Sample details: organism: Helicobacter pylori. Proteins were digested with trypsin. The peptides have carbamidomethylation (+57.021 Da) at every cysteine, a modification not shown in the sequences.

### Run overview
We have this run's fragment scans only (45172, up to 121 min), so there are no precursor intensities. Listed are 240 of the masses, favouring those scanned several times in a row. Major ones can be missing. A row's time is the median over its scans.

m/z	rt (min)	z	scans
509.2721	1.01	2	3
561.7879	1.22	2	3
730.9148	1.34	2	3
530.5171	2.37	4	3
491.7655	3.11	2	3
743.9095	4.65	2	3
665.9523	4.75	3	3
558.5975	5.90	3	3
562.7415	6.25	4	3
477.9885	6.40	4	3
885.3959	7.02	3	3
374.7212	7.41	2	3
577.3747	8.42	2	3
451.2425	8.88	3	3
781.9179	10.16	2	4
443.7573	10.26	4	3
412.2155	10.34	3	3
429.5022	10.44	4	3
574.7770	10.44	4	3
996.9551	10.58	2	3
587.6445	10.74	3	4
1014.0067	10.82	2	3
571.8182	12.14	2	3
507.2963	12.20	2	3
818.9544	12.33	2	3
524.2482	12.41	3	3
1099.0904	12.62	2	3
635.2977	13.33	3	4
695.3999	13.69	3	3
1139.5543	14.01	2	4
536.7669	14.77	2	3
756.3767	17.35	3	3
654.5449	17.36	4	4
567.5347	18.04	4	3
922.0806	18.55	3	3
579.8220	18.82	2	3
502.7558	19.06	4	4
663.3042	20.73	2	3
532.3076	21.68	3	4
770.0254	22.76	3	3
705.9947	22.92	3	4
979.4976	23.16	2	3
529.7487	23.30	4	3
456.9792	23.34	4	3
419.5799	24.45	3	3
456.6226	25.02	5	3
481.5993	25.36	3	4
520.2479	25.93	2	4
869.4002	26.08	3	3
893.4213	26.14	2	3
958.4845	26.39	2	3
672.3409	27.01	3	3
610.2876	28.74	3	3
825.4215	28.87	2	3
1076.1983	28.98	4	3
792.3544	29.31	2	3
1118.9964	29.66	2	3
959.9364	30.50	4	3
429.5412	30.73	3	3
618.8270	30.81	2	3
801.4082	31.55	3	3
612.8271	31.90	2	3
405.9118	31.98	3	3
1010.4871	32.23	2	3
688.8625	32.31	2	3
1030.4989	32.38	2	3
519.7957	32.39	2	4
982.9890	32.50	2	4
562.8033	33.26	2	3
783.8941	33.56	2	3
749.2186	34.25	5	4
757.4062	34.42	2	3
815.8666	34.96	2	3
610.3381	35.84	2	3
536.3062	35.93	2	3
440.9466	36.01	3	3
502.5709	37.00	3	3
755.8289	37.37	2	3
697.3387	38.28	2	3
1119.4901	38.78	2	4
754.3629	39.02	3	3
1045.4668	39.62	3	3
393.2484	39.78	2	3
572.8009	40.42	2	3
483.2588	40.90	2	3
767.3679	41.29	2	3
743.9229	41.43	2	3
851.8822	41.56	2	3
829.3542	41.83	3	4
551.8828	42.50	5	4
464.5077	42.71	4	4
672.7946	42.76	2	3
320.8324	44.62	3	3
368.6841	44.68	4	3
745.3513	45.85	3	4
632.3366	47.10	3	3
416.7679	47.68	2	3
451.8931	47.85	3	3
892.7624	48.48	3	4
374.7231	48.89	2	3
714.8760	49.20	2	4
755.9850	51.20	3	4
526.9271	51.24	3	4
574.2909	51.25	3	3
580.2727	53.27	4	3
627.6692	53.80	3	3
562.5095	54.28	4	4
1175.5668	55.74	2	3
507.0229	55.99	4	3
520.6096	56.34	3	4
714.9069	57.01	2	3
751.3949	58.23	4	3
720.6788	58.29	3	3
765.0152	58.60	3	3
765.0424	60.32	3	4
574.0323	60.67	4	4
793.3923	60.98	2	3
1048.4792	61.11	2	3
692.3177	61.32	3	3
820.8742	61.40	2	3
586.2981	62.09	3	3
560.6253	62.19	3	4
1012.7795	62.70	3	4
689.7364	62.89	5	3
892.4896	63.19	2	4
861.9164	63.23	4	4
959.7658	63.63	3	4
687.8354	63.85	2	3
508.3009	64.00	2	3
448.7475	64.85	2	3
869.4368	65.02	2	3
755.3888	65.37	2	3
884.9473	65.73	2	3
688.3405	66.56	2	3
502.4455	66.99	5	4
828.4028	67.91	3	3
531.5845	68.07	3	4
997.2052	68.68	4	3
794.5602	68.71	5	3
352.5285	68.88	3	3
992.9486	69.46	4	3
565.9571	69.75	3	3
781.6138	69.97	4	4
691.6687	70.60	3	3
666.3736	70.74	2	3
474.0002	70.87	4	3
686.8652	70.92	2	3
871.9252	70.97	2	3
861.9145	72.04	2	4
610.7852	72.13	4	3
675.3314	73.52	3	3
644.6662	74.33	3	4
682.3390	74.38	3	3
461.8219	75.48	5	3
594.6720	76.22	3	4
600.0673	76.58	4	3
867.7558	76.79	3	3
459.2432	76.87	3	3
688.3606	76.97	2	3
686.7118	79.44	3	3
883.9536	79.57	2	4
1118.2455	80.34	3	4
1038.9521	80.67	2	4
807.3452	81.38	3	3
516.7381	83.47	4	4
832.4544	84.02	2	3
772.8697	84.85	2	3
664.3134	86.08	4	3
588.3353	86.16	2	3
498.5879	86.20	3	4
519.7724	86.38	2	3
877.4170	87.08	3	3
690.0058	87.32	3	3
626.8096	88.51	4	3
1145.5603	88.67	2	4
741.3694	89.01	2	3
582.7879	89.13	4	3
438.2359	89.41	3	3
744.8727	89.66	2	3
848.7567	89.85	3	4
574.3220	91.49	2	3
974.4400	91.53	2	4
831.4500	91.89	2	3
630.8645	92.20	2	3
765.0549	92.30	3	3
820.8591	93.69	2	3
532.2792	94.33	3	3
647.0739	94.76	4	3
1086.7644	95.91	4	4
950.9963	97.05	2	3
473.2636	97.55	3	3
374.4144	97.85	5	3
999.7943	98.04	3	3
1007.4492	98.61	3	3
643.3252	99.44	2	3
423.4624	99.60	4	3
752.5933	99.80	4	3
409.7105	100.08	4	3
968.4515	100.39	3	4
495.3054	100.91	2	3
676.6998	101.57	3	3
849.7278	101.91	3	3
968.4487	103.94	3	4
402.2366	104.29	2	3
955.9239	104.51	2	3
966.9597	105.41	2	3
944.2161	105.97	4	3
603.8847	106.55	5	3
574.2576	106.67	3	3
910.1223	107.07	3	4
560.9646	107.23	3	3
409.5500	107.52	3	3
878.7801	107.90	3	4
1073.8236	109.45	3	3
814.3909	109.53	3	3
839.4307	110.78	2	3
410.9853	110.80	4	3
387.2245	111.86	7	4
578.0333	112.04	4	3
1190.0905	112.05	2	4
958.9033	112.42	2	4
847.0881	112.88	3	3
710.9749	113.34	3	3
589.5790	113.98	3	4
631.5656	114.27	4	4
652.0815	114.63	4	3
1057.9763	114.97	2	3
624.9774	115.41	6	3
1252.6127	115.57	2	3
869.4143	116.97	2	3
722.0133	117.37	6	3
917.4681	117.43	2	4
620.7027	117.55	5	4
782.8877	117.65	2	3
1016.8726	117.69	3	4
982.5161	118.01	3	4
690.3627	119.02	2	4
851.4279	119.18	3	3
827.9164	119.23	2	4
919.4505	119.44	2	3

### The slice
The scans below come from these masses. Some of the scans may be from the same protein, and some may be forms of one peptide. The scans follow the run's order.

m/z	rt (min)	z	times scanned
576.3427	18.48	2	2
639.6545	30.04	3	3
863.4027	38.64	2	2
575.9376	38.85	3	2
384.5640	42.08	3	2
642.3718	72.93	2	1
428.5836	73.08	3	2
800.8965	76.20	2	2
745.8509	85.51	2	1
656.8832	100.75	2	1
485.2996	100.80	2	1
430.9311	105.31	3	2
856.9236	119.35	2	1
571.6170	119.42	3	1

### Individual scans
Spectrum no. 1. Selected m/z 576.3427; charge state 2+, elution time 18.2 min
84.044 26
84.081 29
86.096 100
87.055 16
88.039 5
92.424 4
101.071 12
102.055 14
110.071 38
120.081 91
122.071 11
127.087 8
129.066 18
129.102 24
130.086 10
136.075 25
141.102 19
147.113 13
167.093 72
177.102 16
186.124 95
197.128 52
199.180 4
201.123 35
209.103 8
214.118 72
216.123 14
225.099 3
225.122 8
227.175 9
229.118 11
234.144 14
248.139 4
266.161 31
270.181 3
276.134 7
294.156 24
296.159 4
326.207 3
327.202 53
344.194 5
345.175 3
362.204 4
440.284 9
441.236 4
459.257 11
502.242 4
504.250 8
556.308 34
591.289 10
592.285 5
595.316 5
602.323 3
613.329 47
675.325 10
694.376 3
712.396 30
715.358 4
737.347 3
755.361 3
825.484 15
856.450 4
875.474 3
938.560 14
Fragment annotation:
imm L/I	86.096
b4	327.202
imm H	110.071
y6	712.396
imm K-NH3	84.081
imm E-H2O	84.044
y1-H2O	129.102
y7	825.484
y2	234.144
imm E	102.055
y1	147.113
y1-NH3	130.086
b5	440.284
y6-H2O	694.376
IGV internal	270.181
Likeliest peptide: GIGVIEHVLSK
Confidence: probable
Protein: Peptidyl-tRNA hydrolase (pth, A0AB73QK25)

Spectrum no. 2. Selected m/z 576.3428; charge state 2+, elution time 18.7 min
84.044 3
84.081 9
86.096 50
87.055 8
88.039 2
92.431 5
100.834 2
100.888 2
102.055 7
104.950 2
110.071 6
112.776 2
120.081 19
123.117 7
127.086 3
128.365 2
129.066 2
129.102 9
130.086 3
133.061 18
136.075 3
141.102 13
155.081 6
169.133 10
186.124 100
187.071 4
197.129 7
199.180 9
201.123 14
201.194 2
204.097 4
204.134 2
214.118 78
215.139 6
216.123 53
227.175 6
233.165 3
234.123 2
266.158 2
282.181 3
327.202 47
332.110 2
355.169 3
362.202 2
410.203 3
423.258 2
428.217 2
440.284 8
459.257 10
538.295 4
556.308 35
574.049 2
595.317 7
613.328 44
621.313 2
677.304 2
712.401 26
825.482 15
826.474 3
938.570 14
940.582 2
Same precursor as scan 1. The peaks in common include scan 1's b4, b5, y6 and y7.
Fragment annotation:
imm L/I	86.096
b4	327.202
y6	712.401
y7	825.482
imm K-NH3	84.081
y1-H2O	129.102
b5	440.284
imm E	102.055
imm H	110.071
y1-NH3	130.086
imm E-H2O	84.044
Likeliest peptide: GIGVIEHVLSK
Confidence: uncertain
Protein: Peptidyl-tRNA hydrolase (pth, A0AB73QK25), if the peptide is right

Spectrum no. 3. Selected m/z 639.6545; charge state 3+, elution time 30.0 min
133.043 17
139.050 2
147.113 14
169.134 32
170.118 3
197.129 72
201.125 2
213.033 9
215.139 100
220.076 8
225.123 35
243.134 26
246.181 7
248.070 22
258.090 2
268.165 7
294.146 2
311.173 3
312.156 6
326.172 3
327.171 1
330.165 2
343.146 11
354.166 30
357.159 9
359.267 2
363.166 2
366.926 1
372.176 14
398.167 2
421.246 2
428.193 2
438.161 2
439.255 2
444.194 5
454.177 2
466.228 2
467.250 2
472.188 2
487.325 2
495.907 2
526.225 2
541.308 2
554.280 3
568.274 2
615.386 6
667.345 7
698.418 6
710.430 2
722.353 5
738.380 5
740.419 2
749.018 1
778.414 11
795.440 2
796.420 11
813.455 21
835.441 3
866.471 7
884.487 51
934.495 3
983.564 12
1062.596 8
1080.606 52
Fragment annotation: no ion series assigned
Likeliest peptide: unassigned

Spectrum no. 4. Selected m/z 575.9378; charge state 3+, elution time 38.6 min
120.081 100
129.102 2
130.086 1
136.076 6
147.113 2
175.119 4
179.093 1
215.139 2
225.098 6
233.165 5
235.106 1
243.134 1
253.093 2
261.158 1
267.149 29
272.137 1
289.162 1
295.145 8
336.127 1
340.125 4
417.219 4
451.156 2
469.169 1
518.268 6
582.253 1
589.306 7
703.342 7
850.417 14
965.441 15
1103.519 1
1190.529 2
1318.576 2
Fragment annotation:
imm F	120.081
a2	267.149
y8	965.441
y7	850.417
b2	295.145
y5	589.306
y6	703.342
SH internal	225.098
y4	518.268
FI-CO internal	233.165
y3	417.219
y1	175.119
SHD internal	340.125
HD internal	253.093
IE-CO internal	215.139
b10-H2O	1190.529
y11	1318.576
y2	289.162
IE internal	243.134
y2-NH3	272.137
ESHD internal	469.169
FI internal	261.158
Likeliest peptide: FFIESHDFNATQNR
Confidence: secure
Protein: Peptidyl-tRNA hydrolase (pth, A0AB73QK25)

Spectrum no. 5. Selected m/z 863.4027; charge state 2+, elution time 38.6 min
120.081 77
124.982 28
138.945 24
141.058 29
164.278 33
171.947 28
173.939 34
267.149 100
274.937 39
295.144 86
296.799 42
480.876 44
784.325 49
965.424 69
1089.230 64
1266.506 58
Fragment annotation:
a2	267.149
b2	295.144
imm F	120.081
y8	965.424
Likeliest peptide: FFIESHDFNATQNR
Confidence: uncertain
Protein: Peptidyl-tRNA hydrolase (pth, A0AB73QK25), if the peptide is right

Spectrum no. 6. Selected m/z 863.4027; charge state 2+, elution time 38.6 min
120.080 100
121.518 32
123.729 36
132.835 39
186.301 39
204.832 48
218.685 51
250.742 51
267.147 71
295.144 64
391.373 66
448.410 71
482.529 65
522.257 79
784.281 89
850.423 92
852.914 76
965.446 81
The same neutral mass as scan 4, at another charge and at about the same time. Recurring here: scan 4's b2, y7 and y8.
Fragment annotation:
imm F	120.080
y7	850.423
y8	965.446
a2	267.147
b2	295.144
Likeliest peptide: FFIESHDFNATQNR
Confidence: uncertain
Protein: Peptidyl-tRNA hydrolase (pth, A0AB73QK25), if the peptide is right

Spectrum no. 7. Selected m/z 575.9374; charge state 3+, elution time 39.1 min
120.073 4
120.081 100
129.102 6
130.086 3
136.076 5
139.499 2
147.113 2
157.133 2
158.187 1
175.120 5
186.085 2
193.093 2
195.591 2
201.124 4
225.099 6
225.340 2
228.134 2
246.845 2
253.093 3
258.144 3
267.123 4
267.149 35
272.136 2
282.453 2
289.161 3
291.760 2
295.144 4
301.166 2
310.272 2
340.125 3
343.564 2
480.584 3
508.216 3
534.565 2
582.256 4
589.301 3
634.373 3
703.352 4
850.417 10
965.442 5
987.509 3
The same precursor as scan 4. Shared peaks include that scan's b2, y1, y2, y5, y6, y7 and y8.
Fragment annotation:
imm F	120.081
a2	267.149
y7	850.417
SH internal	225.099
y8	965.442
y1	175.120
b2	295.144
y6	703.352
y5	589.301
HD internal	253.093
y2	289.161
SHD internal	340.125
y2-NH3	272.136
NA internal	186.085
Likeliest peptide: FFIESHDFNATQNR
Confidence: secure
Protein: Peptidyl-tRNA hydrolase (pth, A0AB73QK25)

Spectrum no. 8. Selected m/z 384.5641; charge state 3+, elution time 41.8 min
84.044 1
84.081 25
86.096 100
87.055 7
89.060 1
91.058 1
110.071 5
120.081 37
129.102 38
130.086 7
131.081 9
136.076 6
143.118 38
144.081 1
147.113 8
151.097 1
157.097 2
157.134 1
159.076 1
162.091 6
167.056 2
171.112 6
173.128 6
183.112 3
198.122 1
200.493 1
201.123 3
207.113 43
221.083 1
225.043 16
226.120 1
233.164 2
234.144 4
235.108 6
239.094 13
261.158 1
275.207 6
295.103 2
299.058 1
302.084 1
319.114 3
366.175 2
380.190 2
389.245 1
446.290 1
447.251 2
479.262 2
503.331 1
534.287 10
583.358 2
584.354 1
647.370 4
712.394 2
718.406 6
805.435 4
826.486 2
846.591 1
Same neutral mass as scan 1, in a different charge state, but 24 min later. Shared peaks include scan 1's y1, y2 and y6.
Fragment annotation:
imm L/I	86.096
a2	143.118
y1-H2O	129.102
imm K-NH3	84.081
y1	147.113
y1-NH3	130.086
b2	171.112
imm H	110.071
y2	234.144
IEH internal	380.190
y5	583.358
y6	712.394
EHV internal	366.175
VIEH internal	479.262
imm E-H2O	84.044
y4	446.290
Likeliest peptide: GIGVIEHVLSK
Confidence: secure
Protein: Peptidyl-tRNA hydrolase (pth, A0AB73QK25)
Probable co-eluting peptide: SFLSALSGDKK [z=3] - b2 235.108, y2 275.207, y5 534.287, y6 647.370, y7 718.406, y8 805.435

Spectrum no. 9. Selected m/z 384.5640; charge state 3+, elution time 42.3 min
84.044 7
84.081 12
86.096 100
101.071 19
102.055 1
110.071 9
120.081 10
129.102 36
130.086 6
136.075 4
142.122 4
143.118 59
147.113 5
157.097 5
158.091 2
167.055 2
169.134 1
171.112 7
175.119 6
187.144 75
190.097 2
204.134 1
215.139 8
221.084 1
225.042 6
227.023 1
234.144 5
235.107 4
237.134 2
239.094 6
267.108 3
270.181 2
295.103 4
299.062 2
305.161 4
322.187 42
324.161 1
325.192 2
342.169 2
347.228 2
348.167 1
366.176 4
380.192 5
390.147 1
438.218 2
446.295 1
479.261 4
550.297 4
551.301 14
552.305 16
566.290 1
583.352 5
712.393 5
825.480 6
Same precursor as scan 8. Shared peaks include scan 8's b2, y1, y2, y4, y5 and y6.
Fragment annotation:
imm L/I	86.096
a2	143.118
y1-H2O	129.102
imm K-NH3	84.081
imm H	110.071
y4-NH3^2	215.139
b2	171.112
imm E-H2O	84.044
y1-NH3	130.086
y7	825.480
y1	147.113
IEH internal	380.192
y6	712.393
GV internal	157.097
y5	583.352
y2	234.144
VIEH internal	479.261
EHV internal	366.176
EH internal	267.108
y3	347.228
HV internal	237.134
IGV internal	270.181
y4	446.295
imm E	102.055
EHV-H2O internal	348.167
Likeliest peptide: GIGVIEHVLSK
Confidence: secure
Protein: Peptidyl-tRNA hydrolase (pth, A0AB73QK25)

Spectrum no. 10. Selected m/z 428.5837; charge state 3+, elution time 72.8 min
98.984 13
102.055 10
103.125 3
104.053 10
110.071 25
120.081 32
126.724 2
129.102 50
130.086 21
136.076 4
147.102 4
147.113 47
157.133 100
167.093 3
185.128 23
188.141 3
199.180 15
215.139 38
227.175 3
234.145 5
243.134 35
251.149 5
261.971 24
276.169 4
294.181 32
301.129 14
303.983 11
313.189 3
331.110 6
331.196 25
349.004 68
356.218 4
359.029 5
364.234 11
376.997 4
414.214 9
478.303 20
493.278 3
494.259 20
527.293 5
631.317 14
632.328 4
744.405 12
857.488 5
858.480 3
Fragment annotation:
a2	157.133
y1-H2O	129.102
y1	147.113
LE-CO internal	215.139
LE internal	243.134
y3	331.196
imm H	110.071
b2	185.128
y1-NH3	130.086
y4	494.259
LL-CO internal	199.180
y5	631.317
HY internal	301.129
y6	744.405
IIH internal	364.234
imm E	102.055
IHY internal	414.214
IIHY internal	527.293
IH internal	251.149
y2	234.145
y7	857.488
imm Y	136.076
LLE internal	356.218
EIIH internal	493.278
LL internal	227.175
y3-H2O	313.189
Likeliest peptide: ALLEIIHYPSK
Confidence: secure
Protein: Peptide deformylase (def, A0A0L0PUS8)

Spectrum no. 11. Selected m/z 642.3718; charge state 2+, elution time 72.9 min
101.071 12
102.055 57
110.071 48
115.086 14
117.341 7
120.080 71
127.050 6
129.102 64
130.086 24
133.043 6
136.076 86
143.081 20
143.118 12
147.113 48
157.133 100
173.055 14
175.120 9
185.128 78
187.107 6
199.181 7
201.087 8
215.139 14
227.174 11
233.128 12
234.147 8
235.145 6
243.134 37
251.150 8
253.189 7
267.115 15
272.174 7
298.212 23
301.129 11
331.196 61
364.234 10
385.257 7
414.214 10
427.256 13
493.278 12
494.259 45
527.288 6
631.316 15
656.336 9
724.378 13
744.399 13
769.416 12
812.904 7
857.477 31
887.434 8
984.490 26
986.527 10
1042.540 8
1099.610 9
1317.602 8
Same neutral mass as scan 10, in a different charge state and at about the same time. The peaks in common include that scan's b2, y1, y2, y3, y4, y5, y6 and y7.
Fragment annotation:
a2	157.133
imm Y	136.076
b2	185.128
y1-H2O	129.102
y3	331.196
imm E	102.055
imm H	110.071
y1	147.113
y4	494.259
LE internal	243.134
y7	857.477
y1-NH3	130.086
b3	298.212
y5	631.316
LE-CO internal	215.139
b4	427.256
y6	744.399
EIIH internal	493.278
HY internal	301.129
LL internal	227.174
y8	986.527
IIH internal	364.234
IHY internal	414.214
y9	1099.610
IH internal	251.150
y2	234.147
LL-CO internal	199.181
Likeliest peptide: ALLEIIHYPSK
Confidence: secure
Protein: Peptide deformylase (def, A0A0L0PUS8)

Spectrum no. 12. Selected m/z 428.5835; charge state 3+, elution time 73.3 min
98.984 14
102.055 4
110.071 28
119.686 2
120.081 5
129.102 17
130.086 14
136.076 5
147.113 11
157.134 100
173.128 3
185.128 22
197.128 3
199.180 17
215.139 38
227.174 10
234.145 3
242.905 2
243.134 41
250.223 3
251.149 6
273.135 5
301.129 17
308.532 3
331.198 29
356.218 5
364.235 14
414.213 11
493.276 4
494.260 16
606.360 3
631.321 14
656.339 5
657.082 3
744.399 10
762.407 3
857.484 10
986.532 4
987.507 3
Same neutral mass as scan 11, at another charge and at about the same time. Shared peaks include that scan's y1, y2, y3, y4, y5, y6, y7 and y8.
Fragment annotation:
a2	157.134
LE internal	243.134
LE-CO internal	215.139
y3	331.198
imm H	110.071
b2	185.128
y1-H2O	129.102
LL-CO internal	199.180
HY internal	301.129
y4	494.260
IIH internal	364.235
y1-NH3	130.086
y5	631.321
y1	147.113
IHY internal	414.213
y6	744.399
y7	857.484
LL internal	227.174
IH internal	251.149
HY-CO internal	273.135
LLE internal	356.218
imm Y	136.076
EIIH internal	493.276
imm E	102.055
y8	986.532
y2	234.145
Likeliest peptide: ALLEIIHYPSK
Confidence: secure
Protein: Peptide deformylase (def, A0A0L0PUS8)

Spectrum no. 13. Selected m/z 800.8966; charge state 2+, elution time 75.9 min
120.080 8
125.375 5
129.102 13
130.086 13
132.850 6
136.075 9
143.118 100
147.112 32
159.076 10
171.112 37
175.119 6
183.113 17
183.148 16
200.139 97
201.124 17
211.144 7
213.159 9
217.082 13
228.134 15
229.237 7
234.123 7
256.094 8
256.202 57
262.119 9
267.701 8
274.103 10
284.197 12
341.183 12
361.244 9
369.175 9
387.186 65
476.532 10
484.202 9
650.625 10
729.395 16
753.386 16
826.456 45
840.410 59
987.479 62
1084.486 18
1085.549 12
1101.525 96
Fragment annotation:
a2	143.118
IN-CO internal	200.139
y9	1101.525
b4	387.186
y8	987.479
y7	840.410
b2	171.112
y1	147.112
y9-NH3	1084.486
y6	753.386
IN internal	228.134
y1-NH3	130.086
TD internal	217.082
y1-H2O	129.102
GTD internal	274.103
GT internal	159.076
imm Y	136.075
NF internal	262.119
b4-H2O	369.175
y3	361.244
GTD-H2O internal	256.094
imm F	120.080
NF-CO internal	234.123
Likeliest peptide: IGTDINFSYNDTIK
Confidence: secure
Protein: Flagellar protein FlaG (AA977_03500, A0A1A9HE81)

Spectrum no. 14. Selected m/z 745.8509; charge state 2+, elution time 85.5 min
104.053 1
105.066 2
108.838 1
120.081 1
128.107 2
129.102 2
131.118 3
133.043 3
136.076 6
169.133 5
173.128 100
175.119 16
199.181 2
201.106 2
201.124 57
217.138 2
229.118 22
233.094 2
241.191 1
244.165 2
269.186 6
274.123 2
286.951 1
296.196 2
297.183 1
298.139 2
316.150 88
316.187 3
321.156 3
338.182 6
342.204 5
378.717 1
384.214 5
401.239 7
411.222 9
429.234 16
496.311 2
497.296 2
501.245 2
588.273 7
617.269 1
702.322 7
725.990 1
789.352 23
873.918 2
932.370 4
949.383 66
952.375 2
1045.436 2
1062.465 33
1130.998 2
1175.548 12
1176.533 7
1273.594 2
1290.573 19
Fragment annotation:
a2	173.128
b3	316.150
y7	949.383
b2	201.124
y8	1062.465
y6	789.352
ID internal	229.118
y10	1290.573
b4	429.234
y1	175.119
y9	1175.548
b4-H2O	411.222
a4	401.239
y5	702.322
y4	588.273
y2	338.182
imm Y	136.076
IDL internal	342.204
y2-NH3	321.156
imm C(cam)	133.043
LC internal	274.123
y8-NH3	1045.436
y3	501.245
b3-H2O	298.139
Likeliest peptide: SIDLLCSNSYYR
Confidence: secure
Protein: Peptidyl-tRNA hydrolase (pth, A0AB73QK25)

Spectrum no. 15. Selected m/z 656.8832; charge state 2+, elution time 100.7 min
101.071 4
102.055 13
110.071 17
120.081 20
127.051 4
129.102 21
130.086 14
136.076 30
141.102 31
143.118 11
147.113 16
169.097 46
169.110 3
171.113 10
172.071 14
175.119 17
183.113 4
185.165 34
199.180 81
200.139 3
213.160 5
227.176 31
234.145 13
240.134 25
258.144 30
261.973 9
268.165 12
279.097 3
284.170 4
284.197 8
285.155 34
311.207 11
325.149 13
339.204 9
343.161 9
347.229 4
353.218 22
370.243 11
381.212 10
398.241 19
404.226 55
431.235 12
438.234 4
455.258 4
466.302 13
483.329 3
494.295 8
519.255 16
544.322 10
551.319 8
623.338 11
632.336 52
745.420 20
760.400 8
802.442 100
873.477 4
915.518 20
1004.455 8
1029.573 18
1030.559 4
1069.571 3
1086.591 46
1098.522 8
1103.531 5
Fragment annotation:
y8	802.442
a2	199.180
y4	404.226
y6	632.336
y11	1086.591
LGN internal	285.155
b2	227.176
y7	745.420
y9	915.518
b4	398.241
y10	1029.573
y1	175.119
y5	519.255
GN internal	172.071
a4	370.243
LG-CO internal	143.118
LG internal	171.113
b4-NH3	381.212
b5-NH3	494.295
b3	284.197
b6-NH3	551.319
y11-NH3	1069.571
Likeliest peptide: LLGNLGIIDGTAR
Confidence: secure
Protein: Uncharacterized protein (ATCC43526_ICEHptfs3_16, A0A060CQR7)
Probable co-eluting peptide: APAVLGNNEVDEHFELSK [z=3] - y1 147.113, b2 169.097, y2 234.145, b3 240.134, b4 339.204, y3 347.229, y5 623.338, y6 760.400, y9 1103.531

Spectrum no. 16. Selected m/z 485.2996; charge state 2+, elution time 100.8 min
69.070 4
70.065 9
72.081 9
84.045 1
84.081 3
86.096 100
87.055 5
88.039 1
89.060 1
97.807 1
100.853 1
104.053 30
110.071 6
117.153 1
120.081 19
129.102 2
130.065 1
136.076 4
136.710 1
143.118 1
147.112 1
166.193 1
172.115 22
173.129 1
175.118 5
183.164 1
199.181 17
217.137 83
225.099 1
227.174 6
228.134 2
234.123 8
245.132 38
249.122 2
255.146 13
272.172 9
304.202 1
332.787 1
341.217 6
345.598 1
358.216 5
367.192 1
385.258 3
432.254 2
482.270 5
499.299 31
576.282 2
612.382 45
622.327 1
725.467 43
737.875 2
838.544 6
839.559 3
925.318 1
Fragment annotation:
imm L/I	86.096
a2	217.137
y5	612.382
y6	725.467
b2	245.132
y4	499.299
imm M	104.053
LI-CO internal	199.181
y2-NH3	255.146
imm P	70.065
y2	272.172
IIN internal	341.217
LI internal	227.174
y7	838.544
y1	175.118
y4-NH3	482.270
b3	358.216
imm N	87.055
y3	385.258
IN internal	228.134
Likeliest peptide: MLIINLPR
Confidence: uncertain
Competing matches: MLLINLPR (uncertain)
These differ only by I and L, which have the same mass.
Protein: Peptide deformylase (def, A0A0L0PUS8)

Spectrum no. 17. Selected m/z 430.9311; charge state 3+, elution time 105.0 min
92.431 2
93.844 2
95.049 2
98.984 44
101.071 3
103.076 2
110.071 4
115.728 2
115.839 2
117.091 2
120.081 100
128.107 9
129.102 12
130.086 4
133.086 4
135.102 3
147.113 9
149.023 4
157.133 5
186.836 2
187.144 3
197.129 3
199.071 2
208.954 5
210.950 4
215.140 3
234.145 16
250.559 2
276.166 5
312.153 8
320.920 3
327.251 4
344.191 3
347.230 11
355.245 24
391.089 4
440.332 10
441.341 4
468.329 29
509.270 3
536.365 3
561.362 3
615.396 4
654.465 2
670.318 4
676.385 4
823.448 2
Fragment annotation:
b2-NH3^2	120.081
b4	468.329
b3	355.245
y2	234.145
y1-H2O	129.102
y3	347.230
a4	440.332
y1	147.113
a3	327.251
y1-NH3	130.086
y6	676.385
b5	615.396
y5	561.362
TL internal	215.140
TL-CO internal	187.144
TL-H2O internal	197.129
y7	823.448
Likeliest peptide: RVVLFDTLISK
Confidence: uncertain
Competing matches: RVVLFDTLLSK (uncertain)
These differ only by I and L, which have the same mass.
Protein: Peptidase M48 (BB468_07425, A0AB36S1Y5)

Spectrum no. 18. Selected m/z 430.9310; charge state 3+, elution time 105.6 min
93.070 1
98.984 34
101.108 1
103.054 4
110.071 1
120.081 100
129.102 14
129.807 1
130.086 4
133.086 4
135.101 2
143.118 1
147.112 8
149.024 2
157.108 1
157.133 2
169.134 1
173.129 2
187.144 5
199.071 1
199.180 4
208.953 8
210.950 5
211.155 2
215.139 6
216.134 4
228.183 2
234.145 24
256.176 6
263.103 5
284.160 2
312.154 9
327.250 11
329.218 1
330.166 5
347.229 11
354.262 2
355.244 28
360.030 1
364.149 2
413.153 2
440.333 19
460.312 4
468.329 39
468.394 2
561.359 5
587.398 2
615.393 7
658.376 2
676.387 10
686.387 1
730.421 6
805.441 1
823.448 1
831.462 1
Fragment annotation:
b2-NH3^2	120.081
b4	468.329
b3	355.244
y2	234.145
a4	440.333
y1-H2O	129.102
y3	347.229
a3	327.250
y6	676.387
DTL-H2O internal	312.154
y1	147.112
b5	615.393
b2	256.176
TL internal	215.139
b6	730.421
y5	561.359
DTL internal	330.166
TL-CO internal	187.144
FD internal	263.103
y4	460.312
y1-NH3	130.086
y2-H2O	216.134
y6-H2O	658.376
a5	587.398
FDT internal	364.149
a2	228.183
imm K	101.108
y7	823.448
y7-H2O	805.441
b7	831.462
y3-H2O	329.218
Likeliest peptide: RVVLFDTLISK
Confidence: uncertain
Competing matches: RVVLFDTLLSK (uncertain)
These differ only by I and L, which have the same mass.
Protein: Peptidase M48 (BB468_07425, A0AB36S1Y5)

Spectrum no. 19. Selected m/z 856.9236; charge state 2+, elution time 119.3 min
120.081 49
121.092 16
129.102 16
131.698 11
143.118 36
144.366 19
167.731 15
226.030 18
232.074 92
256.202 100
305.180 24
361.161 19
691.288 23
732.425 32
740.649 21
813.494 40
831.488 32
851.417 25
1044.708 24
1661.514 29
Fragment annotation:
b2	232.074
y8-H2O	813.494
y8	831.488
y7	732.425
y3	305.180
y1-H2O	129.102
Likeliest peptide: ACVDCLYVSVLQTGK
Confidence: probable
Protein: Uncharacterized protein (ATCC43526_ICEHptfs3_16, A0A060CQR7)

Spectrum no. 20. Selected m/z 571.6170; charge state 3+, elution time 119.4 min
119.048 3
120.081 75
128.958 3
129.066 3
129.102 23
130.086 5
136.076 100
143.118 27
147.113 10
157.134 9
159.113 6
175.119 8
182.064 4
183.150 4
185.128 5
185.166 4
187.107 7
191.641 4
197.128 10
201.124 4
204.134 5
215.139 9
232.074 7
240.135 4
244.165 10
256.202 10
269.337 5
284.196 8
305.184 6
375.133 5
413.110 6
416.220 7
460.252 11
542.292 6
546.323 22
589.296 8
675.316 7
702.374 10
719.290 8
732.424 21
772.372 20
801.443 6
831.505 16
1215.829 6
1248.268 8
The same neutral mass as scan 19, in a different charge state and at about the same time. Shared peaks include scan 19's b2, y3, y7 and y8.
Fragment annotation:
imm Y	136.076
y1-H2O	129.102
y5	546.323
y7	732.424
y8	831.505
y1	147.113
b6	719.290
b2	232.074
y2-NH3	187.107
y4-NH3	416.220
y3	305.184
y2	204.134
CVD internal	375.133
y1-NH3	130.086
Likeliest peptide: ACVDCLYVSVLQTGK
Confidence: secure
Protein: Uncharacterized protein (ATCC43526_ICEHptfs3_16, A0A060CQR7)

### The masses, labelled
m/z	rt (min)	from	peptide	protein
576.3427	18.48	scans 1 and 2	GIGVIEHVLSK	pth
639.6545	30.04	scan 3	unknown	-
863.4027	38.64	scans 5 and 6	FFIESHDFNATQNR (uncertain)	pth, if the peptide is right
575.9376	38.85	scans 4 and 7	FFIESHDFNATQNR	pth
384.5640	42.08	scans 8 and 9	GIGVIEHVLSK	pth
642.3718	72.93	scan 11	ALLEIIHYPSK	def
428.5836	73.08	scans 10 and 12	ALLEIIHYPSK	def
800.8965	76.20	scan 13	IGTDINFSYNDTIK	Flagellar protein FlaG (A0A1A9HE81)
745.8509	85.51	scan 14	SIDLLCSNSYYR	pth
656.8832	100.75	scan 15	LLGNLGIIDGTAR	Uncharacterized protein (A0A060CQR7)
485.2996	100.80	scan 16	MLIINLPR (I or L uncertain)	def
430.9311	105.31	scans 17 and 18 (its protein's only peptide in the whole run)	RVVLFDTLISK (I or L uncertain)	Peptidase M48 (A0AB36S1Y5) (rests on one peptide)
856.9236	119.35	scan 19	ACVDCLYVSVLQTGK	Uncharacterized protein (A0A060CQR7)
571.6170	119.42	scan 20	ACVDCLYVSVLQTGK	Uncharacterized protein (A0A060CQR7)

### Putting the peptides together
- Scans 1, 4, 7, 8, 9 and 14: 3 peptides of Peptidyl-tRNA hydrolase (pth, A0AB73QK25). These scans cover residues 111-122, 130-140 and 162-175 of its 186 residues. Scans 2, 5 and 6 may belong here too.
- Scans 10, 11, 12 and 16: 2 peptides of Peptide deformylase (def, A0A0L0PUS8). These scans cover residues 2-12 and 58-65 of its 175 residues.
- Scans 15, 19 and 20: 2 peptides of Uncharacterized protein (ATCC43526_ICEHptfs3_16, A0A060CQR7). These scans cover residues 65-77 and 98-112 of its 161 residues.